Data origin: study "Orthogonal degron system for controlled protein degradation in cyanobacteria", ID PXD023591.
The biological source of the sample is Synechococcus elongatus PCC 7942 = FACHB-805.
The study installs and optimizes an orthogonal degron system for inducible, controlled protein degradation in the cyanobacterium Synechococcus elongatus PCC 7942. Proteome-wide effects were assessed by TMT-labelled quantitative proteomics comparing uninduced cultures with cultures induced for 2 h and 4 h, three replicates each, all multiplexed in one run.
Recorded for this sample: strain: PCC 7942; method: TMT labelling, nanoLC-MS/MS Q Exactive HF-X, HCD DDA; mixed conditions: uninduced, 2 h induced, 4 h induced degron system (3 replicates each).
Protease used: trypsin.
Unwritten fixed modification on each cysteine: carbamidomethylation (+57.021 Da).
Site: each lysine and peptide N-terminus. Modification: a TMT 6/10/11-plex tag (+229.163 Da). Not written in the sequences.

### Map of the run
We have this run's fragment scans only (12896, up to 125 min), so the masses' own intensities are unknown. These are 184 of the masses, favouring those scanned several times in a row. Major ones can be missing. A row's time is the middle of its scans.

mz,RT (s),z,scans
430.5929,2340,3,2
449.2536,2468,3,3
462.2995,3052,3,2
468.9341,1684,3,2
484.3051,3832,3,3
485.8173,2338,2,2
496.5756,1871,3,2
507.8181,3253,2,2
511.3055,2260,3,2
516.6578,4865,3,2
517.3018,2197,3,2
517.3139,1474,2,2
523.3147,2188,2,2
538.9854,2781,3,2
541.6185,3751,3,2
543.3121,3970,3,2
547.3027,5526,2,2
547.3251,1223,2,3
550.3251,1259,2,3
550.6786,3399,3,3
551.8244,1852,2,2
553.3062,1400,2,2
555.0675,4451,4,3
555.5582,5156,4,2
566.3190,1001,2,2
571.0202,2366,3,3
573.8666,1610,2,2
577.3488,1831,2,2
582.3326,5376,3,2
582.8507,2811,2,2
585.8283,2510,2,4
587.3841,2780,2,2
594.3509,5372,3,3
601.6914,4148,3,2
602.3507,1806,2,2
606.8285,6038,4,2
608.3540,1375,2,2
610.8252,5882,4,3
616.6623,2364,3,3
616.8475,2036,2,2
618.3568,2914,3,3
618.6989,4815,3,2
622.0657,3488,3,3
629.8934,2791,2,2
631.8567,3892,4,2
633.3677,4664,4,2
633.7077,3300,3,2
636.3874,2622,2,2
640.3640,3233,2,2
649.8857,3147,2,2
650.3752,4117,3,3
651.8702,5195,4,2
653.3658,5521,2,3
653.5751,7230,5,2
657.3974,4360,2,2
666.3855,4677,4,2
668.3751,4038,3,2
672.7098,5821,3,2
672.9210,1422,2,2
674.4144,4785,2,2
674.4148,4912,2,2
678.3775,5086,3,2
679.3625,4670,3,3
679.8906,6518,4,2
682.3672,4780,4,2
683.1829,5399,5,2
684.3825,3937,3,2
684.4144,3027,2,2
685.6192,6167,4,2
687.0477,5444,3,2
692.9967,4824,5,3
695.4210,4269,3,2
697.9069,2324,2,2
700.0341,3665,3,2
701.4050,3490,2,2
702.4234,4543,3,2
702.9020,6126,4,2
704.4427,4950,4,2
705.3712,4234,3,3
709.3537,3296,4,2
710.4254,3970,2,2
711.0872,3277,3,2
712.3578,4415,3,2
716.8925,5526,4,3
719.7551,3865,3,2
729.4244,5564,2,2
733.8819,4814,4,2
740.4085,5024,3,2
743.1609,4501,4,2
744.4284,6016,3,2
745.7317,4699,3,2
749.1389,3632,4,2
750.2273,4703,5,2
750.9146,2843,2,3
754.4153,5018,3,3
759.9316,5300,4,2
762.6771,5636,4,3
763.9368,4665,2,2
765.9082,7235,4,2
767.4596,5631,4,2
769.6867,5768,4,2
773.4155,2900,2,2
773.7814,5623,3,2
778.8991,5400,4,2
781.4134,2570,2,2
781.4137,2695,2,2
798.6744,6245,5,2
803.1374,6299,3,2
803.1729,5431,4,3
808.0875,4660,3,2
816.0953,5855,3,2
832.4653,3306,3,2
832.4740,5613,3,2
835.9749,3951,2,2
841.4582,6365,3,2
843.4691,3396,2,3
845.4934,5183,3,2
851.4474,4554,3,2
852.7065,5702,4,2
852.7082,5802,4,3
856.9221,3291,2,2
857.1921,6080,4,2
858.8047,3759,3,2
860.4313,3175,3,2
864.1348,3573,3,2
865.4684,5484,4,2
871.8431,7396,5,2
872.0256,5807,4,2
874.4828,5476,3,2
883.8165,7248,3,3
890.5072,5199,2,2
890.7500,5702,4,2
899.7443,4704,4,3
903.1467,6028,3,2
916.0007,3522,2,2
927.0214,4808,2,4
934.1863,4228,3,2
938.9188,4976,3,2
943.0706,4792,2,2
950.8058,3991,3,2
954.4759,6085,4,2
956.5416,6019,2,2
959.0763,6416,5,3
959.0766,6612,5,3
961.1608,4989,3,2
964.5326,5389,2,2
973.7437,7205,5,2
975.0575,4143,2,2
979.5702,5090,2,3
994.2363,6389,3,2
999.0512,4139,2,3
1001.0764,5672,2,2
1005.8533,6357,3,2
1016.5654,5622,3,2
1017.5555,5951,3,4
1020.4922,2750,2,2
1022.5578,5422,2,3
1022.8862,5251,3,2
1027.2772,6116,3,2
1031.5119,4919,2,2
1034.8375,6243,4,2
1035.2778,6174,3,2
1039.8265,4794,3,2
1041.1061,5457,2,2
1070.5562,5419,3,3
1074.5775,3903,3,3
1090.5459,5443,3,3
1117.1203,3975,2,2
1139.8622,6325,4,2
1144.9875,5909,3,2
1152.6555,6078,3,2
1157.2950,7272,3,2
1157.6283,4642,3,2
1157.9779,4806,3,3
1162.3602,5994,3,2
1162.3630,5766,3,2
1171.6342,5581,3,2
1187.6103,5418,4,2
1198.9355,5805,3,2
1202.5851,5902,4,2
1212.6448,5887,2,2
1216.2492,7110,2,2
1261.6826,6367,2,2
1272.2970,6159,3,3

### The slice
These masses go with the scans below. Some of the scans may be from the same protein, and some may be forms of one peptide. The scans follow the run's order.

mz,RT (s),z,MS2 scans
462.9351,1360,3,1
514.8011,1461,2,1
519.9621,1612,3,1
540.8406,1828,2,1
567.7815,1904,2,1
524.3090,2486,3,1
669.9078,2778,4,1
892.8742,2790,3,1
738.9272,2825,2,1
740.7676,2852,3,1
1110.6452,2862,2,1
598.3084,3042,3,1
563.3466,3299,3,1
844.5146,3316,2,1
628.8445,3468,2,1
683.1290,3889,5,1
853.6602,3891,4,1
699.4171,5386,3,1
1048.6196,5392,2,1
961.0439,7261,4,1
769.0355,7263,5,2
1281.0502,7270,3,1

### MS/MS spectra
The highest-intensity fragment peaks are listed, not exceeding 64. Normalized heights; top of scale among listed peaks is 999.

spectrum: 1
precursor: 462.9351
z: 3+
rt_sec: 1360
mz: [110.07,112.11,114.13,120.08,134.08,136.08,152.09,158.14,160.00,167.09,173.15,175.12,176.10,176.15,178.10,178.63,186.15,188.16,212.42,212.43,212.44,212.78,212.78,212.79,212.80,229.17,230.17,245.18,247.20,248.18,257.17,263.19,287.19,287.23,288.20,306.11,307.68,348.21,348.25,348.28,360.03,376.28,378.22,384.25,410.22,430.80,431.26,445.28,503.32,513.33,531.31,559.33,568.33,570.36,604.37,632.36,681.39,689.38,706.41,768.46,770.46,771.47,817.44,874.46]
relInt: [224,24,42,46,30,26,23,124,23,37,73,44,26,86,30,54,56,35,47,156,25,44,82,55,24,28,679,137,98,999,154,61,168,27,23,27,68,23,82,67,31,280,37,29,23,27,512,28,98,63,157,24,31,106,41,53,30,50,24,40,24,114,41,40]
Putative peptide: GPFTGQGHK
Confidence: 0.99
From: Photosystem I P700 chlorophyll a apoprotein A1 (psaA, Q31LJ0)
Annotation:
376.28 → y1
513.33 → y2
257.17 → y2^2
570.36 → y3
378.22 → y5^2
287.19 → b1
384.25 → b2
531.31 → b3
632.36 → b4
689.38 → b5
817.44 → b6
874.46 → b7
681.39 → y4-NH3
503.32 → a3
604.37 → a4
110.07 → immonium H
120.08 → immonium F
230.17 → whole tag

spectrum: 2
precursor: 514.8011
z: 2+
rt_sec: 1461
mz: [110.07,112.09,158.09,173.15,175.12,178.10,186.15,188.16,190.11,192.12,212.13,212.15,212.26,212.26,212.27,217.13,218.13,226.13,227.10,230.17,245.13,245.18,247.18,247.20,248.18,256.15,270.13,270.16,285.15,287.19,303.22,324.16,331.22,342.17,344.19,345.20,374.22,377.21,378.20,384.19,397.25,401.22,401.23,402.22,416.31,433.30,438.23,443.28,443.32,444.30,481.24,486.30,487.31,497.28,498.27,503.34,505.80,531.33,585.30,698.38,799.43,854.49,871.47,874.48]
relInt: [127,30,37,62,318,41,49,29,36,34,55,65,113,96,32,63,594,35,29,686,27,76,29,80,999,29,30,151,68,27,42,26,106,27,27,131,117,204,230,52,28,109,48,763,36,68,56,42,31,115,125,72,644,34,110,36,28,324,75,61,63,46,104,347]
Putative peptide: TISPPER
Confidence: 0.99
From: Photosystem I P700 chlorophyll a apoprotein A1 (psaA, Q31LJ0)
Annotation:
175.12 → y1
401.22 → y3
498.27 → y4
585.30 → y5
698.38 → y6
331.22 → b1
444.30 → b2
531.33 → b3
854.49 → b6
158.09 → y1-NH3
384.19 → y3-NH3
481.24 → y4-NH3
303.22 → a1
416.31 → a2
503.34 → a3
505.80 → prec-H2O^2
112.09 → immonium R-NH3
230.17 → whole tag

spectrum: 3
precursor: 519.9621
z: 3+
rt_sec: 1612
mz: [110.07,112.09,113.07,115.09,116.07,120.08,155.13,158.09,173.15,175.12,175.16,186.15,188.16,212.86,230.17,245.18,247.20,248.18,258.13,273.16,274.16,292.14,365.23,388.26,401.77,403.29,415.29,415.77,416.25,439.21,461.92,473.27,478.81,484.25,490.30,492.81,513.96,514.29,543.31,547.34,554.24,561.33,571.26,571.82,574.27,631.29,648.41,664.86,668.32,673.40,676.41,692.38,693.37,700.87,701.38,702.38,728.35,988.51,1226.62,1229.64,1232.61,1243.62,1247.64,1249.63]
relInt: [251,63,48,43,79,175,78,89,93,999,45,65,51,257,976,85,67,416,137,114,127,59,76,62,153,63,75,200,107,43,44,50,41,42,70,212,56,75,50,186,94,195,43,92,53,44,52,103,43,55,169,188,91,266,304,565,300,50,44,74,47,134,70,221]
Putative peptide: WGKPGHFDR
Confidence: 0.99
From: Photosystem I P700 chlorophyll a apoprotein A1 (psaA, Q31LJ0)
Annotation:
175.12 → y1
574.27 → y4
631.29 → y5
728.35 → y6
543.31 → y7^2
571.82 → y8^2
416.25 → b1
473.27 → b2
415.77 → b3^2
492.81 → b5^2
561.33 → b6^2
692.38 → b8^2
158.09 → y1-NH3
388.26 → a1
513.96 → prec-H2O^3
514.29 → prec-NH3^3
292.14 → internal PGH
439.21 → internal PGHF
554.24 → internal PGHFD
110.07 → immonium H
112.09 → immonium R-NH3
120.08 → immonium F
230.17 → whole tag

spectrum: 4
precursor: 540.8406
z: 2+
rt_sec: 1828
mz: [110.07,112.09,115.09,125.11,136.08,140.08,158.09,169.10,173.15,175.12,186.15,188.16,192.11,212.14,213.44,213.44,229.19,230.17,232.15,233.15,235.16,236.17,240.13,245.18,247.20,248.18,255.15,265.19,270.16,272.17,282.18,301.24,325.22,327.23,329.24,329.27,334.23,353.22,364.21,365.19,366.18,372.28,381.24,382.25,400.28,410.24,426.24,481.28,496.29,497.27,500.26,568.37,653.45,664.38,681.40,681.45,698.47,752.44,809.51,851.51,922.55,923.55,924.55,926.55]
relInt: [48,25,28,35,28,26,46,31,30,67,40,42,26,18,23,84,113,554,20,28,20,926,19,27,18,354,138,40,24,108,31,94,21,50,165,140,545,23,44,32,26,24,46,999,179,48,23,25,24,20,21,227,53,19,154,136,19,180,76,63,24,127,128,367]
Putative peptide: VAPAIQPR
Confidence: 0.99
From: Photosystem I P700 chlorophyll a apoprotein A1 (psaA, Q31LJ0)
Annotation:
175.12 → y1
272.17 → y2
681.40 → y6
752.44 → y7
329.24 → b1
400.28 → b2
568.37 → b4
681.45 → b5
809.51 → b6
158.09 → y1-NH3
255.15 → y2-NH3
496.29 → y4-NH3
664.38 → y6-NH3
301.24 → a1
372.28 → a2
653.45 → a5
240.13 → internal APA
282.18 → internal PAI
353.22 → internal APAI
410.24 → internal PAIQ
112.09 → immonium R-NH3
230.17 → whole tag

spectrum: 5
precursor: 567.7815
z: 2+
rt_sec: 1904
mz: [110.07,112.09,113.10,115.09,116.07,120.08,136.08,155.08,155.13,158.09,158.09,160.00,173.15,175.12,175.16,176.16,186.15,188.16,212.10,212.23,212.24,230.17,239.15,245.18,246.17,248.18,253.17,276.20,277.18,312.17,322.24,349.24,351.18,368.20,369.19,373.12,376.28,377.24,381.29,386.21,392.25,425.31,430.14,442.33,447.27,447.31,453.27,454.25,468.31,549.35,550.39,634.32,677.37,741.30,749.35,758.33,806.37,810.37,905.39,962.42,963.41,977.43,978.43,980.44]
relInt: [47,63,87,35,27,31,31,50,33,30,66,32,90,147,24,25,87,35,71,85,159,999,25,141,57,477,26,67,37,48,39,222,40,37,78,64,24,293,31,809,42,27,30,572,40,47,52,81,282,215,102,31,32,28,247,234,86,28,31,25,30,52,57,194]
Putative peptide: FPCDGPGR
Confidence: 0.99
From: Photosystem I P700 chlorophyll a apoprotein A1 (psaA, Q31LJ0) (or a close relative)
Annotation:
175.12 → y1
386.21 → y4
758.33 → y7
377.24 → b1
634.32 → b3
749.35 → b4
806.37 → b5
158.09 → y1-NH3
312.17 → y3-NH3
368.20 → y4-H2O
369.19 → y4-NH3
741.30 → y7-NH3
349.24 → a1
212.10 → internal GPG
373.12 → internal PCD
430.14 → internal PCDG
112.09 → immonium R-NH3
120.08 → immonium F
230.17 → whole tag

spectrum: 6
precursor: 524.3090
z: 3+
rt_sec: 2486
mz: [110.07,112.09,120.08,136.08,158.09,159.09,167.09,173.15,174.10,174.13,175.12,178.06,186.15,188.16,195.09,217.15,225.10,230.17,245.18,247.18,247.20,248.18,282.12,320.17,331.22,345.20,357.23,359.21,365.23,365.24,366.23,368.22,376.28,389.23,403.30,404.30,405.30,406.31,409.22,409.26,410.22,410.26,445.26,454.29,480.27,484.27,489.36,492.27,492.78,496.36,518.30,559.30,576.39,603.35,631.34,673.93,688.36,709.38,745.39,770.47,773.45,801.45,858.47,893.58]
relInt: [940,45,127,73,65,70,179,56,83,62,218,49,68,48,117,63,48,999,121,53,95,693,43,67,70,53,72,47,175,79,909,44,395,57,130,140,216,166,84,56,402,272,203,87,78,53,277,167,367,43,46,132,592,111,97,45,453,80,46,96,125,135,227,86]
Putative peptide: TNWGIGHSLK
Confidence: 0.99
From: Photosystem I P700 chlorophyll a apoprotein A1 (psaA, Q31LJ0)
Annotation:
376.28 → y1
489.36 → y2
245.18 → y2^2
576.39 → y3
357.23 → y4^2
770.47 → y5
331.22 → b1
445.26 → b2
631.34 → b3
688.36 → b4
801.45 → b5
858.47 → b6
603.35 → a3
773.45 → a5
518.30 → prec-H2O^3
282.12 → internal GHS
110.07 → immonium H
159.09 → immonium W
230.17 → whole tag

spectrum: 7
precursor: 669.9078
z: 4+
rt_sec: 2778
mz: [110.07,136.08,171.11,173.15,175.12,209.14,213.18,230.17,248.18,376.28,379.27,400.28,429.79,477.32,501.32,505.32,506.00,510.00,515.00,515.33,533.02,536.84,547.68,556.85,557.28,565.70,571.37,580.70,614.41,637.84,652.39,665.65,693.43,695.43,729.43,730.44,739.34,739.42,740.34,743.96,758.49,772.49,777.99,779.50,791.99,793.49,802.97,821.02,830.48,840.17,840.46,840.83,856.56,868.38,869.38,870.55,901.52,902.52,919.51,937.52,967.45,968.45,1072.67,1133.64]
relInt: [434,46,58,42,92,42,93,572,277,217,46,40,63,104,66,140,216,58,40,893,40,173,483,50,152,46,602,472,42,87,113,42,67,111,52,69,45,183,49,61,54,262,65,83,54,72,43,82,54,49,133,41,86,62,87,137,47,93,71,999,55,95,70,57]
Putative peptide: VKATVDKNPVPTSFEK
Confidence: 0.99
From: Photosystem I P700 chlorophyll a apoprotein A1 (psaA, Q31LJ0)
Annotation:
376.28 → y1
505.32 → y2
652.39 → y3
739.42 → y4
840.46 → y5
937.52 → y6
1133.64 → y8
802.97 → y10^2
379.27 → b3^2
429.79 → b4^2
1072.67 → b6
536.84 → b6^2
477.32 → b7^3
772.49 → b8^2
515.33 → b8^3
821.02 → b9^2
547.68 → b9^3
870.55 → b10^2
580.70 → b10^3
919.51 → y6-H2O
665.65 → prec-NH3^4
230.17 → whole tag
Likely interfering peptide: GITINTAHVEYETGNR (3+), giving y1 175.12, b2 400.28, b3 501.32, b4 614.41, y6 739.34, y7 868.38, y8 967.45

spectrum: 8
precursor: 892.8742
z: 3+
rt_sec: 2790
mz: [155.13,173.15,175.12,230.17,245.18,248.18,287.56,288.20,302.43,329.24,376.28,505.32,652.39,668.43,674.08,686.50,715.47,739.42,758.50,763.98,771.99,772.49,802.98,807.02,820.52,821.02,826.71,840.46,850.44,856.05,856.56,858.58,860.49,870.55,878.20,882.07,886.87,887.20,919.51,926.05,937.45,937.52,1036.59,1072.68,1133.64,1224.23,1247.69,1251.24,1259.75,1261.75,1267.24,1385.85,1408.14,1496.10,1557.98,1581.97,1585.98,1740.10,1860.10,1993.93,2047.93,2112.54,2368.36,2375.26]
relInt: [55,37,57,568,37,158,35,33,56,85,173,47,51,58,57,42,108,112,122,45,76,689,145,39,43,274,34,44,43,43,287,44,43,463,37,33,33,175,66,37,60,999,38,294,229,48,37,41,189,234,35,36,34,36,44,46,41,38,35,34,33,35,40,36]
The same neutral mass as scan 7, at another charge and at about the same time. Shared peaks include scan 7's y1, y2, y3, y4, y5, y6, y8 and y10^2.
Putative peptide: VKATVDKNPVPTSFEK
Confidence: 0.99
From: Photosystem I P700 chlorophyll a apoprotein A1 (psaA, Q31LJ0)
Annotation:
376.28 → y1
505.32 → y2
652.39 → y3
739.42 → y4
840.46 → y5
937.52 → y6
1036.59 → y7
1133.64 → y8
1247.69 → y9
802.98 → y10^2
860.49 → y11^2
329.24 → b1
686.50 → b2
858.58 → b4
1072.68 → b6
715.47 → b7^2
772.49 → b8^2
821.02 → b9^2
1740.10 → b10
870.55 → b10^2
919.51 → y6-H2O
763.98 → b8-NH3^2
886.87 → prec-H2O^3
887.20 → prec-NH3^3
668.43 → internal KNPV
230.17 → whole tag

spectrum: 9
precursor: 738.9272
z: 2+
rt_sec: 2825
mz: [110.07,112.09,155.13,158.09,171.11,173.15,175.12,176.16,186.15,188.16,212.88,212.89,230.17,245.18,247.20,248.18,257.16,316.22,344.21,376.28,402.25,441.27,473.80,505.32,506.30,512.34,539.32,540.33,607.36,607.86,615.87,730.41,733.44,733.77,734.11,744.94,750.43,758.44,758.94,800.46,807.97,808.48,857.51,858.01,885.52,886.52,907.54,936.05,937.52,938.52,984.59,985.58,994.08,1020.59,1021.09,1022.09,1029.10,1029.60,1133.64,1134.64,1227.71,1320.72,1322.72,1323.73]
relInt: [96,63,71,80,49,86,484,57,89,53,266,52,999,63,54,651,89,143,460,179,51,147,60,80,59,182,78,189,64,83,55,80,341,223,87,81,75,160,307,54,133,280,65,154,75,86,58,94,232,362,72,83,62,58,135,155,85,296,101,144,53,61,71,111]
Compared with scan 8, the neutral mass is about 1199.76 Da lighter. Recurring here: scan 8's y1, y2, y6 and y8. Moved by the same mass: that scan's b10 to 540.33 (b3 here).
Putative peptide: NPVPTSFEK
Confidence: 0.99
From: Photosystem I P700 chlorophyll a apoprotein A1 (psaA, Q31LJ0)
Annotation:
376.28 → y1
505.32 → y2
937.52 → y6
1133.64 → y8
344.21 → b1
441.27 → b2
540.33 → b3
316.22 → a1
512.34 → a3
730.41 → prec-NH3^2
230.17 → whole tag

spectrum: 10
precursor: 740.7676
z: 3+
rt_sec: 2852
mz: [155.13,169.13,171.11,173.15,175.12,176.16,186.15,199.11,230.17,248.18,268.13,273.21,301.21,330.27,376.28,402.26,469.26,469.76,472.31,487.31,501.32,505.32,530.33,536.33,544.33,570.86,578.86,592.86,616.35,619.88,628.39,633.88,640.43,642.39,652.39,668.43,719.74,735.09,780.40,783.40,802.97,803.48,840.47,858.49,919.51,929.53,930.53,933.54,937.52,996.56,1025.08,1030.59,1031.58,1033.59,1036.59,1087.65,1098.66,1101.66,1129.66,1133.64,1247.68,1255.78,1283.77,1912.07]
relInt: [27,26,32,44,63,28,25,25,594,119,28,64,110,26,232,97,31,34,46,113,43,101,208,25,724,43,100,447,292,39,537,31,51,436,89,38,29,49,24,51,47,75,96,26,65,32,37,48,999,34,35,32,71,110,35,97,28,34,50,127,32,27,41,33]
Against scan 8, the neutral mass is about 456.32 Da lighter. Recurring here: that scan's y2, y3, y5, y6, y7, y8, y9 and y10^2. Moved by the same mass, divided by the ion's charge: scan 8's b4 to 402.26 (b2 here), b6 to 616.35 (b4 here), b7^2 to 487.31 (b5^2 here), b8^2 to 544.33 (b6^2 here), b9^2 to 592.86 (b7^2 here).
Putative peptide: ATVDKNPVPTSFEK
Confidence: 0.99
From: Photosystem I P700 chlorophyll a apoprotein A1 (psaA, Q31LJ0)
Annotation:
376.28 → y1
505.32 → y2
652.39 → y3
840.47 → y5
937.52 → y6
469.26 → y6^2
1036.59 → y7
1133.64 → y8
1247.68 → y9
802.97 → y10^2
301.21 → b1
402.26 → b2
501.32 → b3
616.35 → b4
487.31 → b5^2
1087.65 → b6
544.33 → b6^2
592.86 → b7^2
1283.77 → b8
642.39 → b8^2
858.49 → b12^2
919.51 → y6-H2O
633.88 → b8-NH3^2
273.21 → a1
1255.78 → a8
735.09 → prec-NH3^3
171.11 → internal PT-CO
199.11 → internal PT
472.31 → internal KN
668.43 → internal KNPV
230.17 → whole tag
469.76 → y6^2 isotope
803.48 → y10^2 isotope

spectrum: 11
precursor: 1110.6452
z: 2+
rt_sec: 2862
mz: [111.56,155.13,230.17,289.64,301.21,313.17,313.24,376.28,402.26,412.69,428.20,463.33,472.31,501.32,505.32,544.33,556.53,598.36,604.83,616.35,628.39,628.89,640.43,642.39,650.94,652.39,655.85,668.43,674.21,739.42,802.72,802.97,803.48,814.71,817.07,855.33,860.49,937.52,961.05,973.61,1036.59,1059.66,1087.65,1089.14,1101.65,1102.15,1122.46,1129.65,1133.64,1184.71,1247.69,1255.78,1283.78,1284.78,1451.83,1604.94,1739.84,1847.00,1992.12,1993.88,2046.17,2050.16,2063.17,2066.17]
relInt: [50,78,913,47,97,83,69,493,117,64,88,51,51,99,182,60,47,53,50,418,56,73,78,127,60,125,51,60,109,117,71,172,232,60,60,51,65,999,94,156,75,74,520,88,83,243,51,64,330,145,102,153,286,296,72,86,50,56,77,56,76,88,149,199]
The same neutral mass as scan 10, at another charge and at about the same time. The peaks in common include that scan's y1, y2, y3, y6, y7, y8, y9 and y10^2.
Putative peptide: ATVDKNPVPTSFEK
Confidence: 0.99
From: Photosystem I P700 chlorophyll a apoprotein A1 (psaA, Q31LJ0)
Annotation:
376.28 → y1
505.32 → y2
652.39 → y3
739.42 → y4
937.52 → y6
1036.59 → y7
1133.64 → y8
1247.69 → y9
1604.94 → y10
802.97 → y10^2
860.49 → y11^2
301.21 → b1
402.26 → b2
501.32 → b3
616.35 → b4
973.61 → b5
1087.65 → b6
1184.71 → b7
1283.78 → b8
642.39 → b8^2
1059.66 → a6
1255.78 → a8
1101.65 → prec-H2O^2
472.31 → internal KN
668.43 → internal KNPV
230.17 → whole tag
803.48 → y10^2 isotope
1284.78 → b8 isotope

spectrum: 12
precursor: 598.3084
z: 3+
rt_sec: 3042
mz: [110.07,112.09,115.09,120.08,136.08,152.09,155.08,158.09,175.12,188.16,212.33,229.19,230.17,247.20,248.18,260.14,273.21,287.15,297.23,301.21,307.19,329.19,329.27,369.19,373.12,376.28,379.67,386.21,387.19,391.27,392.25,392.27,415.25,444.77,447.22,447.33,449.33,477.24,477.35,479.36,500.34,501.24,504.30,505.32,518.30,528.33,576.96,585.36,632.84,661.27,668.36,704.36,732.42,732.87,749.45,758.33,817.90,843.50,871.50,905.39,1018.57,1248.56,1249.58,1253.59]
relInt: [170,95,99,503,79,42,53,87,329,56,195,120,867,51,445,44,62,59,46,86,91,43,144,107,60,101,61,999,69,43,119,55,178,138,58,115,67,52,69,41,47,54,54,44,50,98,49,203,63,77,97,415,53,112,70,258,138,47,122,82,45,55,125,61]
Compared with scan 5, this peptide measures about 658.35 Da heavier. Shared peaks include scan 5's y1, y4 and y7.
Putative peptide: ANLGFRFPCDGPGR
Confidence: 0.99
From: Photosystem I P700 chlorophyll a apoprotein A1 (psaA, Q31LJ0)
Annotation:
175.12 → y1
329.19 → y3
386.21 → y4
501.24 → y5
661.27 → y6
758.33 → y7
379.67 → y7^2
905.39 → y8
301.21 → b1
415.25 → b2
528.33 → b3
585.36 → b4
732.42 → b5
444.77 → b6^2
518.30 → b7^2
704.36 → b10^2
732.87 → b11^2
158.09 → y1-NH3
369.19 → y4-NH3
1248.56 → y11-NH3
871.50 → b6-NH3
1018.57 → b7-NH3
273.21 → a1
500.34 → a3
155.08 → internal GP
373.12 → internal PCD
112.09 → immonium R-NH3
120.08 → immonium F
230.17 → whole tag

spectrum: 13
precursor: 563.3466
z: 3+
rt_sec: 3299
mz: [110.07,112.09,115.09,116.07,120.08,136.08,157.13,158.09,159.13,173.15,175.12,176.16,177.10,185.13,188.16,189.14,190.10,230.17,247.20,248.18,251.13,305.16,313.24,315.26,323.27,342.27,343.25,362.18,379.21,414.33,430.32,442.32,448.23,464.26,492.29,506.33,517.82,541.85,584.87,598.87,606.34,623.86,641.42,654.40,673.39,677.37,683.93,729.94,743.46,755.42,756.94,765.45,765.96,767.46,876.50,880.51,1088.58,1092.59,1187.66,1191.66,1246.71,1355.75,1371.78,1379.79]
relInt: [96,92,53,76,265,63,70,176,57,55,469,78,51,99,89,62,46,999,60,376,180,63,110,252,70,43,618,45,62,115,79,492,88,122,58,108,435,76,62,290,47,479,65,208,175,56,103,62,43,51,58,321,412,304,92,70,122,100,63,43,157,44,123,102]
Putative peptide: LVPDKANLGFR
Confidence: 0.99
From: Photosystem I P700 chlorophyll a apoprotein A1 (psaA, Q31LJ0)
Annotation:
175.12 → y1
379.21 → y3
492.29 → y4
606.34 → y5
677.37 → y6
517.82 → y7^2
1246.71 → y9
623.86 → y9^2
673.39 → y10^2
343.25 → b1
442.32 → b2
654.40 → b4
506.33 → b5^2
541.85 → b6^2
598.87 → b7^2
683.93 → b9^2
158.09 → y1-NH3
305.16 → y2-NH3
362.18 → y3-NH3
315.26 → a1
414.33 → a2
755.42 → internal PDKAN
112.09 → immonium R-NH3
120.08 → immonium F
230.17 → whole tag

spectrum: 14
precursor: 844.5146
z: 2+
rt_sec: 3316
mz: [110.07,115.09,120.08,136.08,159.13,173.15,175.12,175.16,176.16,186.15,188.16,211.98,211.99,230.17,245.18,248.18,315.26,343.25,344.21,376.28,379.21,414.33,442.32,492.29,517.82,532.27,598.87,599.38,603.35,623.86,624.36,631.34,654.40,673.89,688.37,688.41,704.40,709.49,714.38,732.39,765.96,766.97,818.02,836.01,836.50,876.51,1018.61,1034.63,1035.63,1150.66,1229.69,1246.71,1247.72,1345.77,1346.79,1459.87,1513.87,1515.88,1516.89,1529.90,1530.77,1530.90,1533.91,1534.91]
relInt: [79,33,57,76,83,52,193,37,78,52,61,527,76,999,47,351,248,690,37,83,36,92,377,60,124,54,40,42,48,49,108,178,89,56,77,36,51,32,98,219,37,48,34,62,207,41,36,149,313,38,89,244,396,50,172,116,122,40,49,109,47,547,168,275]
Same neutral mass as scan 13, at another charge and at about the same time. Recurring here: that scan's b4, b7^2, y1, y3, y4, y7^2, y9 and y9^2.
Putative peptide: LVPDKANLGFR
Confidence: 0.99
From: Photosystem I P700 chlorophyll a apoprotein A1 (psaA, Q31LJ0)
Annotation:
175.12 → y1
379.21 → y3
492.29 → y4
1034.63 → y7
517.82 → y7^2
1246.71 → y9
623.86 → y9^2
1345.77 → y10
343.25 → b1
442.32 → b2
654.40 → b4
598.87 → b7^2
1229.69 → y9-NH3
315.26 → a1
414.33 → a2
836.01 → prec-NH3^2
120.08 → immonium F
230.17 → whole tag
599.38 → b7^2 isotope

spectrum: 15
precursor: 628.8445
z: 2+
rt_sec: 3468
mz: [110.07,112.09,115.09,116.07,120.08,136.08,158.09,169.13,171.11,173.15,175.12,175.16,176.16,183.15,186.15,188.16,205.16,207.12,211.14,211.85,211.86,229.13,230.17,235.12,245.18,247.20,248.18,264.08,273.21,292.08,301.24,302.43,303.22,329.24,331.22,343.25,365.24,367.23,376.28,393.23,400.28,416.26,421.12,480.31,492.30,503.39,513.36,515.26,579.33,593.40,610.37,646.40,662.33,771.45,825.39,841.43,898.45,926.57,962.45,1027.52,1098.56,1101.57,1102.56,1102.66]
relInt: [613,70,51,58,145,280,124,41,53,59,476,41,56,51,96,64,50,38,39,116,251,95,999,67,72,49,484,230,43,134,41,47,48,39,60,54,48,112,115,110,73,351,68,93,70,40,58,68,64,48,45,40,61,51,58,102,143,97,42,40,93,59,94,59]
Putative peptide: YVSFDGLAR
Confidence: 0.99
From: UDP-glucose 4-epimerase (Synpcc7942_1826, Q31M63)
Annotation:
175.12 → y1
416.26 → y4
393.23 → b1
492.30 → b2
579.33 → b3
841.43 → b5
898.45 → b6
158.09 → y1-NH3
229.13 → y2-NH3
365.24 → a1
112.09 → immonium R-NH3
120.08 → immonium F
136.08 → immonium Y
230.17 → whole tag

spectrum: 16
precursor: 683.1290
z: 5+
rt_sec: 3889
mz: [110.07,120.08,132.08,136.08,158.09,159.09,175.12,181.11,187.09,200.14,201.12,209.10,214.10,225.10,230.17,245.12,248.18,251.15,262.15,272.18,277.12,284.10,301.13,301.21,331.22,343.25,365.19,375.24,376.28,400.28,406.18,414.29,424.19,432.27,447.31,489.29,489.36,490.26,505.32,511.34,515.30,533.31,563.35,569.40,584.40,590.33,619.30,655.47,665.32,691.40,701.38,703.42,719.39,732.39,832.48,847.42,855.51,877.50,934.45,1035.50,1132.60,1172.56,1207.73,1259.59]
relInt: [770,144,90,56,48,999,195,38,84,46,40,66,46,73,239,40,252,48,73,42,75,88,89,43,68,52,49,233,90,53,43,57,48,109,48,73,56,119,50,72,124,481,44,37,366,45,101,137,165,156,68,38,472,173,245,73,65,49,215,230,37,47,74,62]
Putative peptide: TTTWIWNLHANAHDFDSHTSDLEDISR
Confidence: 0.99
From: Photosystem I P700 chlorophyll a apoprotein A1 (psaA, Q31LJ0)
Annotation:
175.12 → y1
262.15 → y2
375.24 → y3
490.26 → y4
619.30 → y5
732.39 → y6
847.42 → y7
934.45 → y8
1035.50 → y9
1172.56 → y10
1259.59 → y11
331.22 → b1
432.27 → b2
533.31 → b3
719.39 → b4
832.48 → b5
1132.60 → b7
158.09 → y1-NH3
245.12 → y2-NH3
515.30 → b3-H2O
701.38 → b4-H2O
505.32 → a3
691.40 → a4
181.11 → internal HA-CO
201.12 → internal IS
209.10 → internal HA
225.10 → internal SH
251.15 → internal LH
301.13 → internal WN
365.19 → internal NLH
110.07 → immonium H
120.08 → immonium F
159.09 → immonium W
230.17 → whole tag

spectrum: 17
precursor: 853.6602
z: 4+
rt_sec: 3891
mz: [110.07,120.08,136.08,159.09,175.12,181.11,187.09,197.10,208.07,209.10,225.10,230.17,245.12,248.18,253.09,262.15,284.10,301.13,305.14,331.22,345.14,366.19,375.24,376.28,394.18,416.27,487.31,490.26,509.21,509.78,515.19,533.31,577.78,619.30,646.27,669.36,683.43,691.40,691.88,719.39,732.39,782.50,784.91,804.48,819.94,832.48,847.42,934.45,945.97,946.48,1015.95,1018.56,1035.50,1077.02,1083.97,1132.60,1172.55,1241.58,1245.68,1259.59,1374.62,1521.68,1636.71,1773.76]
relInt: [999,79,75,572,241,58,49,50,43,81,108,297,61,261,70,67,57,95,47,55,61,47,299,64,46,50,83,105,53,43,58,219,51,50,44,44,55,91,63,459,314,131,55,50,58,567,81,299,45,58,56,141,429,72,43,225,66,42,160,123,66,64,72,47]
Same neutral mass as scan 16, in a different charge state and at about the same time. The peaks in common include scan 16's y4, y5, y6, y7, y8, y9, y10 and y11.
Putative peptide: TTTWIWNLHANAHDFDSHTSDLEDISR
Confidence: 0.99
From: Photosystem I P700 chlorophyll a apoprotein A1 (psaA, Q31LJ0)
Annotation:
175.12 → y1
262.15 → y2
375.24 → y3
490.26 → y4
619.30 → y5
732.39 → y6
847.42 → y7
934.45 → y8
1035.50 → y9
1172.55 → y10
1259.59 → y11
1374.62 → y12
1521.68 → y13
1636.71 → y14
1773.76 → y15
1083.97 → y19^2
331.22 → b1
533.31 → b3
719.39 → b4
832.48 → b5
1018.56 → b6
1132.60 → b7
1245.68 → b8
691.88 → b9^2
819.94 → b12^2
945.97 → b14^2
1077.02 → b16^2
245.12 → y2-NH3
577.78 → y10-H2O^2
1241.58 → y11-H2O
691.40 → a4
804.48 → a5
181.11 → internal HA-CO
197.10 → internal SH-CO
209.10 → internal HA
225.10 → internal SH
253.09 → internal HD
301.13 → internal WN
394.18 → internal HANA
515.19 → internal HDFD
110.07 → immonium H
120.08 → immonium F
159.09 → immonium W
230.17 → whole tag
946.48 → b14^2 isotope

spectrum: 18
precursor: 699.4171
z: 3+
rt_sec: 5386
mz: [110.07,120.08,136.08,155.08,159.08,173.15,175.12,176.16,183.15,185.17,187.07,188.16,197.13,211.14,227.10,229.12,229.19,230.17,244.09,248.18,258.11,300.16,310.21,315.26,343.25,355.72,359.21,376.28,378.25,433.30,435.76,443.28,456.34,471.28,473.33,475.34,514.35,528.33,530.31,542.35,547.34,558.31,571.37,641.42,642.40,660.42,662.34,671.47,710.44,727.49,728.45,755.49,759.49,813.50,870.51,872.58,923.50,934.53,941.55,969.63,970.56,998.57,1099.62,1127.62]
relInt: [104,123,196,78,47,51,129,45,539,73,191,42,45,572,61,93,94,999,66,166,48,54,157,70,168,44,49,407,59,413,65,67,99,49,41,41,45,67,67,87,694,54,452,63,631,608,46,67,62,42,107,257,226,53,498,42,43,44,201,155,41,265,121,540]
Putative peptide: LLDAIDAGEPLVLNGK
Confidence: 0.99
From: Photosystem I P700 chlorophyll a apoprotein A1 (psaA, Q31LJ0)
Annotation:
376.28 → y1
433.30 → y2
547.34 → y3
660.42 → y4
759.49 → y5
872.58 → y6
969.63 → y7
343.25 → b1
456.34 → b2
571.37 → b3
642.40 → b4
755.49 → b5
870.51 → b6
941.55 → b7
998.57 → b8
1127.62 → b9
530.31 → y3-NH3
315.26 → a1
727.49 → a5
1099.62 → a9
159.08 → internal DA-CO
183.15 → internal PL-CO
187.07 → internal DA
211.14 → internal PL
227.10 → internal EP
229.12 → internal LD
244.09 → internal DAG
258.11 → internal AGE
300.16 → internal LDA
310.21 → internal PLV
230.17 → whole tag

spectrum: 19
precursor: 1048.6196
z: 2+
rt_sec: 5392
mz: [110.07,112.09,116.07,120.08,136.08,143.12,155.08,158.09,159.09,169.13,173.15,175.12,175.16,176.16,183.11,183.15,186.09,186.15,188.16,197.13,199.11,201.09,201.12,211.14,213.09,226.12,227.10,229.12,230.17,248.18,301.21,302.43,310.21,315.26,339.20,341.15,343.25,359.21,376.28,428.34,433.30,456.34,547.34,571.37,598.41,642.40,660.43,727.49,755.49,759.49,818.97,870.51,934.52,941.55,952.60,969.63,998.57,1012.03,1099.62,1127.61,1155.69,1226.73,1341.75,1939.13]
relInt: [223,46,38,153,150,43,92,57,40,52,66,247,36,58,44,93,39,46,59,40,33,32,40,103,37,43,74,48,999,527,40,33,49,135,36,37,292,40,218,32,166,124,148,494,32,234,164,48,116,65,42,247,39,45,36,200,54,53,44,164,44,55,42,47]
Same neutral mass as scan 18, at another charge and at about the same time. Recurring here: that scan's b8, b9, y1, y2, y3, y4, y5 and y7.
Putative peptide: LLDAIDAGEPLVLNGK
Confidence: 0.99
From: Photosystem I P700 chlorophyll a apoprotein A1 (psaA, Q31LJ0)
Annotation:
376.28 → y1
433.30 → y2
547.34 → y3
660.43 → y4
759.49 → y5
969.63 → y7
1155.69 → y9
1226.73 → y10
1341.75 → y11
343.25 → b1
456.34 → b2
571.37 → b3
642.40 → b4
755.49 → b5
870.51 → b6
941.55 → b7
998.57 → b8
1127.61 → b9
952.60 → y7-NH3
315.26 → a1
428.34 → a2
727.49 → a5
1099.62 → a9
183.15 → internal PL-CO
199.11 → internal EP-CO
201.12 → internal LD-CO
211.14 → internal PL
227.10 → internal EP
229.12 → internal LD
310.21 → internal PLV
230.17 → whole tag

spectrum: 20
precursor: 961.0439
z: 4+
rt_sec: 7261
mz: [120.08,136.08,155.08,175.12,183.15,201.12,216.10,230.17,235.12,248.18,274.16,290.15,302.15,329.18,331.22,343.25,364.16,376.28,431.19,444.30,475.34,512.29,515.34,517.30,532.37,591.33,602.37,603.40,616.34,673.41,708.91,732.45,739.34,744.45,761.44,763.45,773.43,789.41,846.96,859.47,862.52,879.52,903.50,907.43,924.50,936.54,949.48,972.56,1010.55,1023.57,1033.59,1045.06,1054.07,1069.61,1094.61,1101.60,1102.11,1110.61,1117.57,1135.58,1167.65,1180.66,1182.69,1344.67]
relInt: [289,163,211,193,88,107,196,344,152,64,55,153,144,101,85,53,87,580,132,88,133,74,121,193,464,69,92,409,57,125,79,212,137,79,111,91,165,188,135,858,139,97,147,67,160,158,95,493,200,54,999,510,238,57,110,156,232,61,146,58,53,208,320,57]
Putative peptide: TIASAADIPLPHEFLDVSLISQLFPGFEAGVK
Confidence: 0.90
From: Photosystem I P700 chlorophyll a apoprotein A1 (psaA, Q31LJ0)
Annotation:
376.28 → y1
475.34 → y2
532.37 → y3
603.40 → y4
732.45 → y5
879.52 → y6
936.54 → y7
1033.59 → y8
517.30 → y8^2
1180.66 → y9
331.22 → b1
444.30 → b2
515.34 → b3
602.37 → b4
673.41 → b5
744.45 → b6
859.47 → b7
972.56 → b8
1069.61 → b9
1182.69 → b10
708.91 → b12^2
773.43 → b13^2
846.96 → b14^2
903.50 → b15^2
1010.55 → b17^2
1054.07 → b18^2
1110.61 → b19^2
1045.06 → b18-H2O^2
1101.60 → b19-H2O^2
155.08 → internal PG
201.12 → internal SL
216.10 → internal SQ
235.12 → internal PH
302.15 → internal FPG
329.18 → internal ISQ
364.16 → internal PHE
431.19 → internal PGFE
739.34 → internal PHEFLD
120.08 → immonium F
230.17 → whole tag
1102.11 → b19-H2O^2 isotope
Likely interfering peptide: VFDGLYVAMIQAGETGGVLDDVLNR (3+), giving y1 175.12, b3 591.33, y5 616.34, b5 761.44, b6 924.50, b7 1023.57, b8 1094.61, y13 1344.67

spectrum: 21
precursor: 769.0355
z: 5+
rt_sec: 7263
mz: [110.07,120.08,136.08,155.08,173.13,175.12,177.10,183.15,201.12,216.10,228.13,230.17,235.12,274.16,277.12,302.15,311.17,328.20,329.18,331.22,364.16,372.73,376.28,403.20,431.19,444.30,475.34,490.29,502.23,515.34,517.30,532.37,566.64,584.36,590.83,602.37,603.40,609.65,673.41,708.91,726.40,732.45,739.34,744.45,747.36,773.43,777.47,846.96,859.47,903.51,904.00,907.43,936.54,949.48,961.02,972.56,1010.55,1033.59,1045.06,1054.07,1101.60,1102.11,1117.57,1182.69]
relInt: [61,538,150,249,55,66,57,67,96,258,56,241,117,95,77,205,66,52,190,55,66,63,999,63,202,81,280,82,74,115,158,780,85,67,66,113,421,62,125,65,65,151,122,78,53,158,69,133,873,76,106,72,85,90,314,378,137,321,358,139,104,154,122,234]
Same neutral mass as scan 20, at another charge and at about the same time. Shared peaks include that scan's y1, y2, y3, y4, y5, y7, y8 and y8^2.
Putative peptide: TIASAADIPLPHEFLDVSLISQLFPGFEAGVK
Confidence: 0.99
From: Photosystem I P700 chlorophyll a apoprotein A1 (psaA, Q31LJ0)
Annotation:
376.28 → y1
475.34 → y2
532.37 → y3
603.40 → y4
732.45 → y5
936.54 → y7
1033.59 → y8
517.30 → y8^2
590.83 → y9^2
331.22 → b1
444.30 → b2
515.34 → b3
602.37 → b4
673.41 → b5
744.45 → b6
859.47 → b7
972.56 → b8
1182.69 → b10
708.91 → b12^2
773.43 → b13^2
846.96 → b14^2
903.51 → b15^2
961.02 → b16^2
1010.55 → b17^2
1054.07 → b18^2
584.36 → b4-H2O
1045.06 → b18-H2O^2
1101.60 → b19-H2O^2
155.08 → internal PG
173.13 → internal SL-CO
201.12 → internal SL
216.10 → internal SQ
228.13 → internal AGV
235.12 → internal PH
277.12 → internal EF
302.15 → internal FPG
311.17 → internal ISQ-H2O
329.18 → internal ISQ
364.16 → internal PHE
431.19 → internal PGFE
502.23 → internal PGFEA
739.34 → internal PHEFLD
110.07 → immonium H
120.08 → immonium F
230.17 → whole tag
904.00 → b15^2 isotope
1102.11 → b19-H2O^2 isotope

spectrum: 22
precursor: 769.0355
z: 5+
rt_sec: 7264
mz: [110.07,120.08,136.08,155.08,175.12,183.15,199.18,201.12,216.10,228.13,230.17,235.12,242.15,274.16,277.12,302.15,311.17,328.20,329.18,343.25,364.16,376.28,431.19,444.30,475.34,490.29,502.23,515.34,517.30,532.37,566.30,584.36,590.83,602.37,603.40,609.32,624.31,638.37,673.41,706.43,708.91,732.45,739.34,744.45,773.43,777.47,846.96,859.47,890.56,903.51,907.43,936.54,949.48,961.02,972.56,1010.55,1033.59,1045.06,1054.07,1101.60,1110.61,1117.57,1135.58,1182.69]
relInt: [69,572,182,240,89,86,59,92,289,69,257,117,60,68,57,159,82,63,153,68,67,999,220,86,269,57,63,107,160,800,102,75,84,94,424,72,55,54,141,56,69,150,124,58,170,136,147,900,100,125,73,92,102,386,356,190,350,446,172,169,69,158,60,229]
The same precursor as scan 21 and at about the same time. Shared peaks include scan 21's y2, y3, y4, y5, y7, y8, y8^2 and y9^2.
Putative peptide: TIASAADIPLPHEFLDVSLISQLFPGFEAGVK
Confidence: 0.98
From: Photosystem I P700 chlorophyll a apoprotein A1 (psaA, Q31LJ0)
Annotation:
376.28 → y1
475.34 → y2
532.37 → y3
603.40 → y4
732.45 → y5
936.54 → y7
1033.59 → y8
517.30 → y8^2
590.83 → y9^2
444.30 → b2
515.34 → b3
602.37 → b4
673.41 → b5
744.45 → b6
859.47 → b7
972.56 → b8
1182.69 → b10
708.91 → b12^2
773.43 → b13^2
846.96 → b14^2
903.51 → b15^2
961.02 → b16^2
1010.55 → b17^2
1054.07 → b18^2
1110.61 → b19^2
638.37 → y10-H2O^2
584.36 → b4-H2O
1045.06 → b18-H2O^2
1101.60 → b19-H2O^2
155.08 → internal PG
201.12 → internal SL
216.10 → internal SQ
228.13 → internal AGV
235.12 → internal PH
242.15 → internal QL
277.12 → internal EF
302.15 → internal FPG
311.17 → internal ISQ-H2O
329.18 → internal ISQ
364.16 → internal PHE
431.19 → internal PGFE
502.23 → internal PGFEA
624.31 → internal PHEFL
739.34 → internal PHEFLD
110.07 → immonium H
120.08 → immonium F
230.17 → whole tag

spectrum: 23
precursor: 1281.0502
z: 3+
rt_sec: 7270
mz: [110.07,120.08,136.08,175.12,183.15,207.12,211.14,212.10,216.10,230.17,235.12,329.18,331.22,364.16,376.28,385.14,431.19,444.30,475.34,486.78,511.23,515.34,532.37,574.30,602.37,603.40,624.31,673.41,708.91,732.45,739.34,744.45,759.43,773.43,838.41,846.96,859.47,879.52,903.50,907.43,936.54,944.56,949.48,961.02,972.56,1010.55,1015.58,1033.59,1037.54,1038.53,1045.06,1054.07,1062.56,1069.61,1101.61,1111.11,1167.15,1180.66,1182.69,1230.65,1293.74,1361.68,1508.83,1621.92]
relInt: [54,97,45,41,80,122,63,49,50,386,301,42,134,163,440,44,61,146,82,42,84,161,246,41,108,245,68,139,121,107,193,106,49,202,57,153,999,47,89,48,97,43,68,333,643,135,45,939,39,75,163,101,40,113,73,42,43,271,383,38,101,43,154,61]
Same neutral mass as scan 21, in a different charge state and at about the same time. The peaks in common include that scan's b18^2, y1, y2, y3, y4, y5, y7 and y8.
Putative peptide: TIASAADIPLPHEFLDVSLISQLFPGFEAGVK
Confidence: 0.99
From: Photosystem I P700 chlorophyll a apoprotein A1 (psaA, Q31LJ0)
Annotation:
376.28 → y1
475.34 → y2
532.37 → y3
603.40 → y4
732.45 → y5
879.52 → y6
936.54 → y7
1033.59 → y8
1180.66 → y9
1293.74 → y10
1508.83 → y12
1621.92 → y13
331.22 → b1
444.30 → b2
515.34 → b3
602.37 → b4
673.41 → b5
744.45 → b6
859.47 → b7
972.56 → b8
1069.61 → b9
1182.69 → b10
708.91 → b12^2
773.43 → b13^2
846.96 → b14^2
903.50 → b15^2
961.02 → b16^2
1010.55 → b17^2
1054.07 → b18^2
1167.15 → b20^2
1015.58 → y8-H2O
1045.06 → b18-H2O^2
1101.61 → b19-H2O^2
944.56 → a8
183.15 → internal IP-CO
207.12 → internal PH-CO
211.14 → internal IP
216.10 → internal SQ
235.12 → internal PH
329.18 → internal ISQ
364.16 → internal PHE
431.19 → internal PGFE
511.23 → internal PHEF
574.30 → internal PLPHE
624.31 → internal PHEFL
739.34 → internal PHEFLD
110.07 → immonium H
120.08 → immonium F
230.17 → whole tag

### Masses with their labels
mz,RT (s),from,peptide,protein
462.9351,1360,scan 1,GPFTGQGHK,psaA
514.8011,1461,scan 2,TISPPER,psaA
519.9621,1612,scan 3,WGKPGHFDR,psaA
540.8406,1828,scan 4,VAPAIQPR,psaA
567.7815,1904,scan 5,FPCDGPGR,psaA (or a close relative)
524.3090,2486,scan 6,TNWGIGHSLK,psaA
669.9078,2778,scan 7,VKATVDKNPVPTSFEK,psaA
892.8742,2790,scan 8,VKATVDKNPVPTSFEK,psaA
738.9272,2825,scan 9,NPVPTSFEK,psaA
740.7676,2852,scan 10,ATVDKNPVPTSFEK,psaA
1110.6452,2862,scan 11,ATVDKNPVPTSFEK,psaA
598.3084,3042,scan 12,ANLGFRFPCDGPGR,psaA
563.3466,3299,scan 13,LVPDKANLGFR,psaA
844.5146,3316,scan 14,LVPDKANLGFR,psaA
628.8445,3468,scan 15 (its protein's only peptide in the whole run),YVSFDGLAR,UDP-glucose 4-epimerase (Q31M63) (rests on one peptide)
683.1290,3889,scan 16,TTTWIWNLHANAHDFDSHTSDLEDISR,psaA
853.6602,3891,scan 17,TTTWIWNLHANAHDFDSHTSDLEDISR,psaA
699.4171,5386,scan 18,LLDAIDAGEPLVLNGK,psaA
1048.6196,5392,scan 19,LLDAIDAGEPLVLNGK,psaA
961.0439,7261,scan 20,TIASAADIPLPHEFLDVSLISQLFPGFEAGVK,psaA
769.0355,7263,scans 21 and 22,TIASAADIPLPHEFLDVSLISQLFPGFEAGVK,psaA
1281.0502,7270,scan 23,TIASAADIPLPHEFLDVSLISQLFPGFEAGVK,psaA

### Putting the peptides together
- Scans 1, 2, 3, 4, 5, 6, 7, 8, 9, 10, 11, 12, 13, 14, 16, 17, 18, 19, 20, 21, 22 and 23: 14 peptides of Photosystem I P700 chlorophyll a apoprotein A1 (psaA, Q31LJ0). These scans cover residues 2-8, 12-36, 44-70, 226-273, 325-334, 342-350, 573-591 and 721-728 of its 763 residues. 1 of the peptides could also come from a close relative.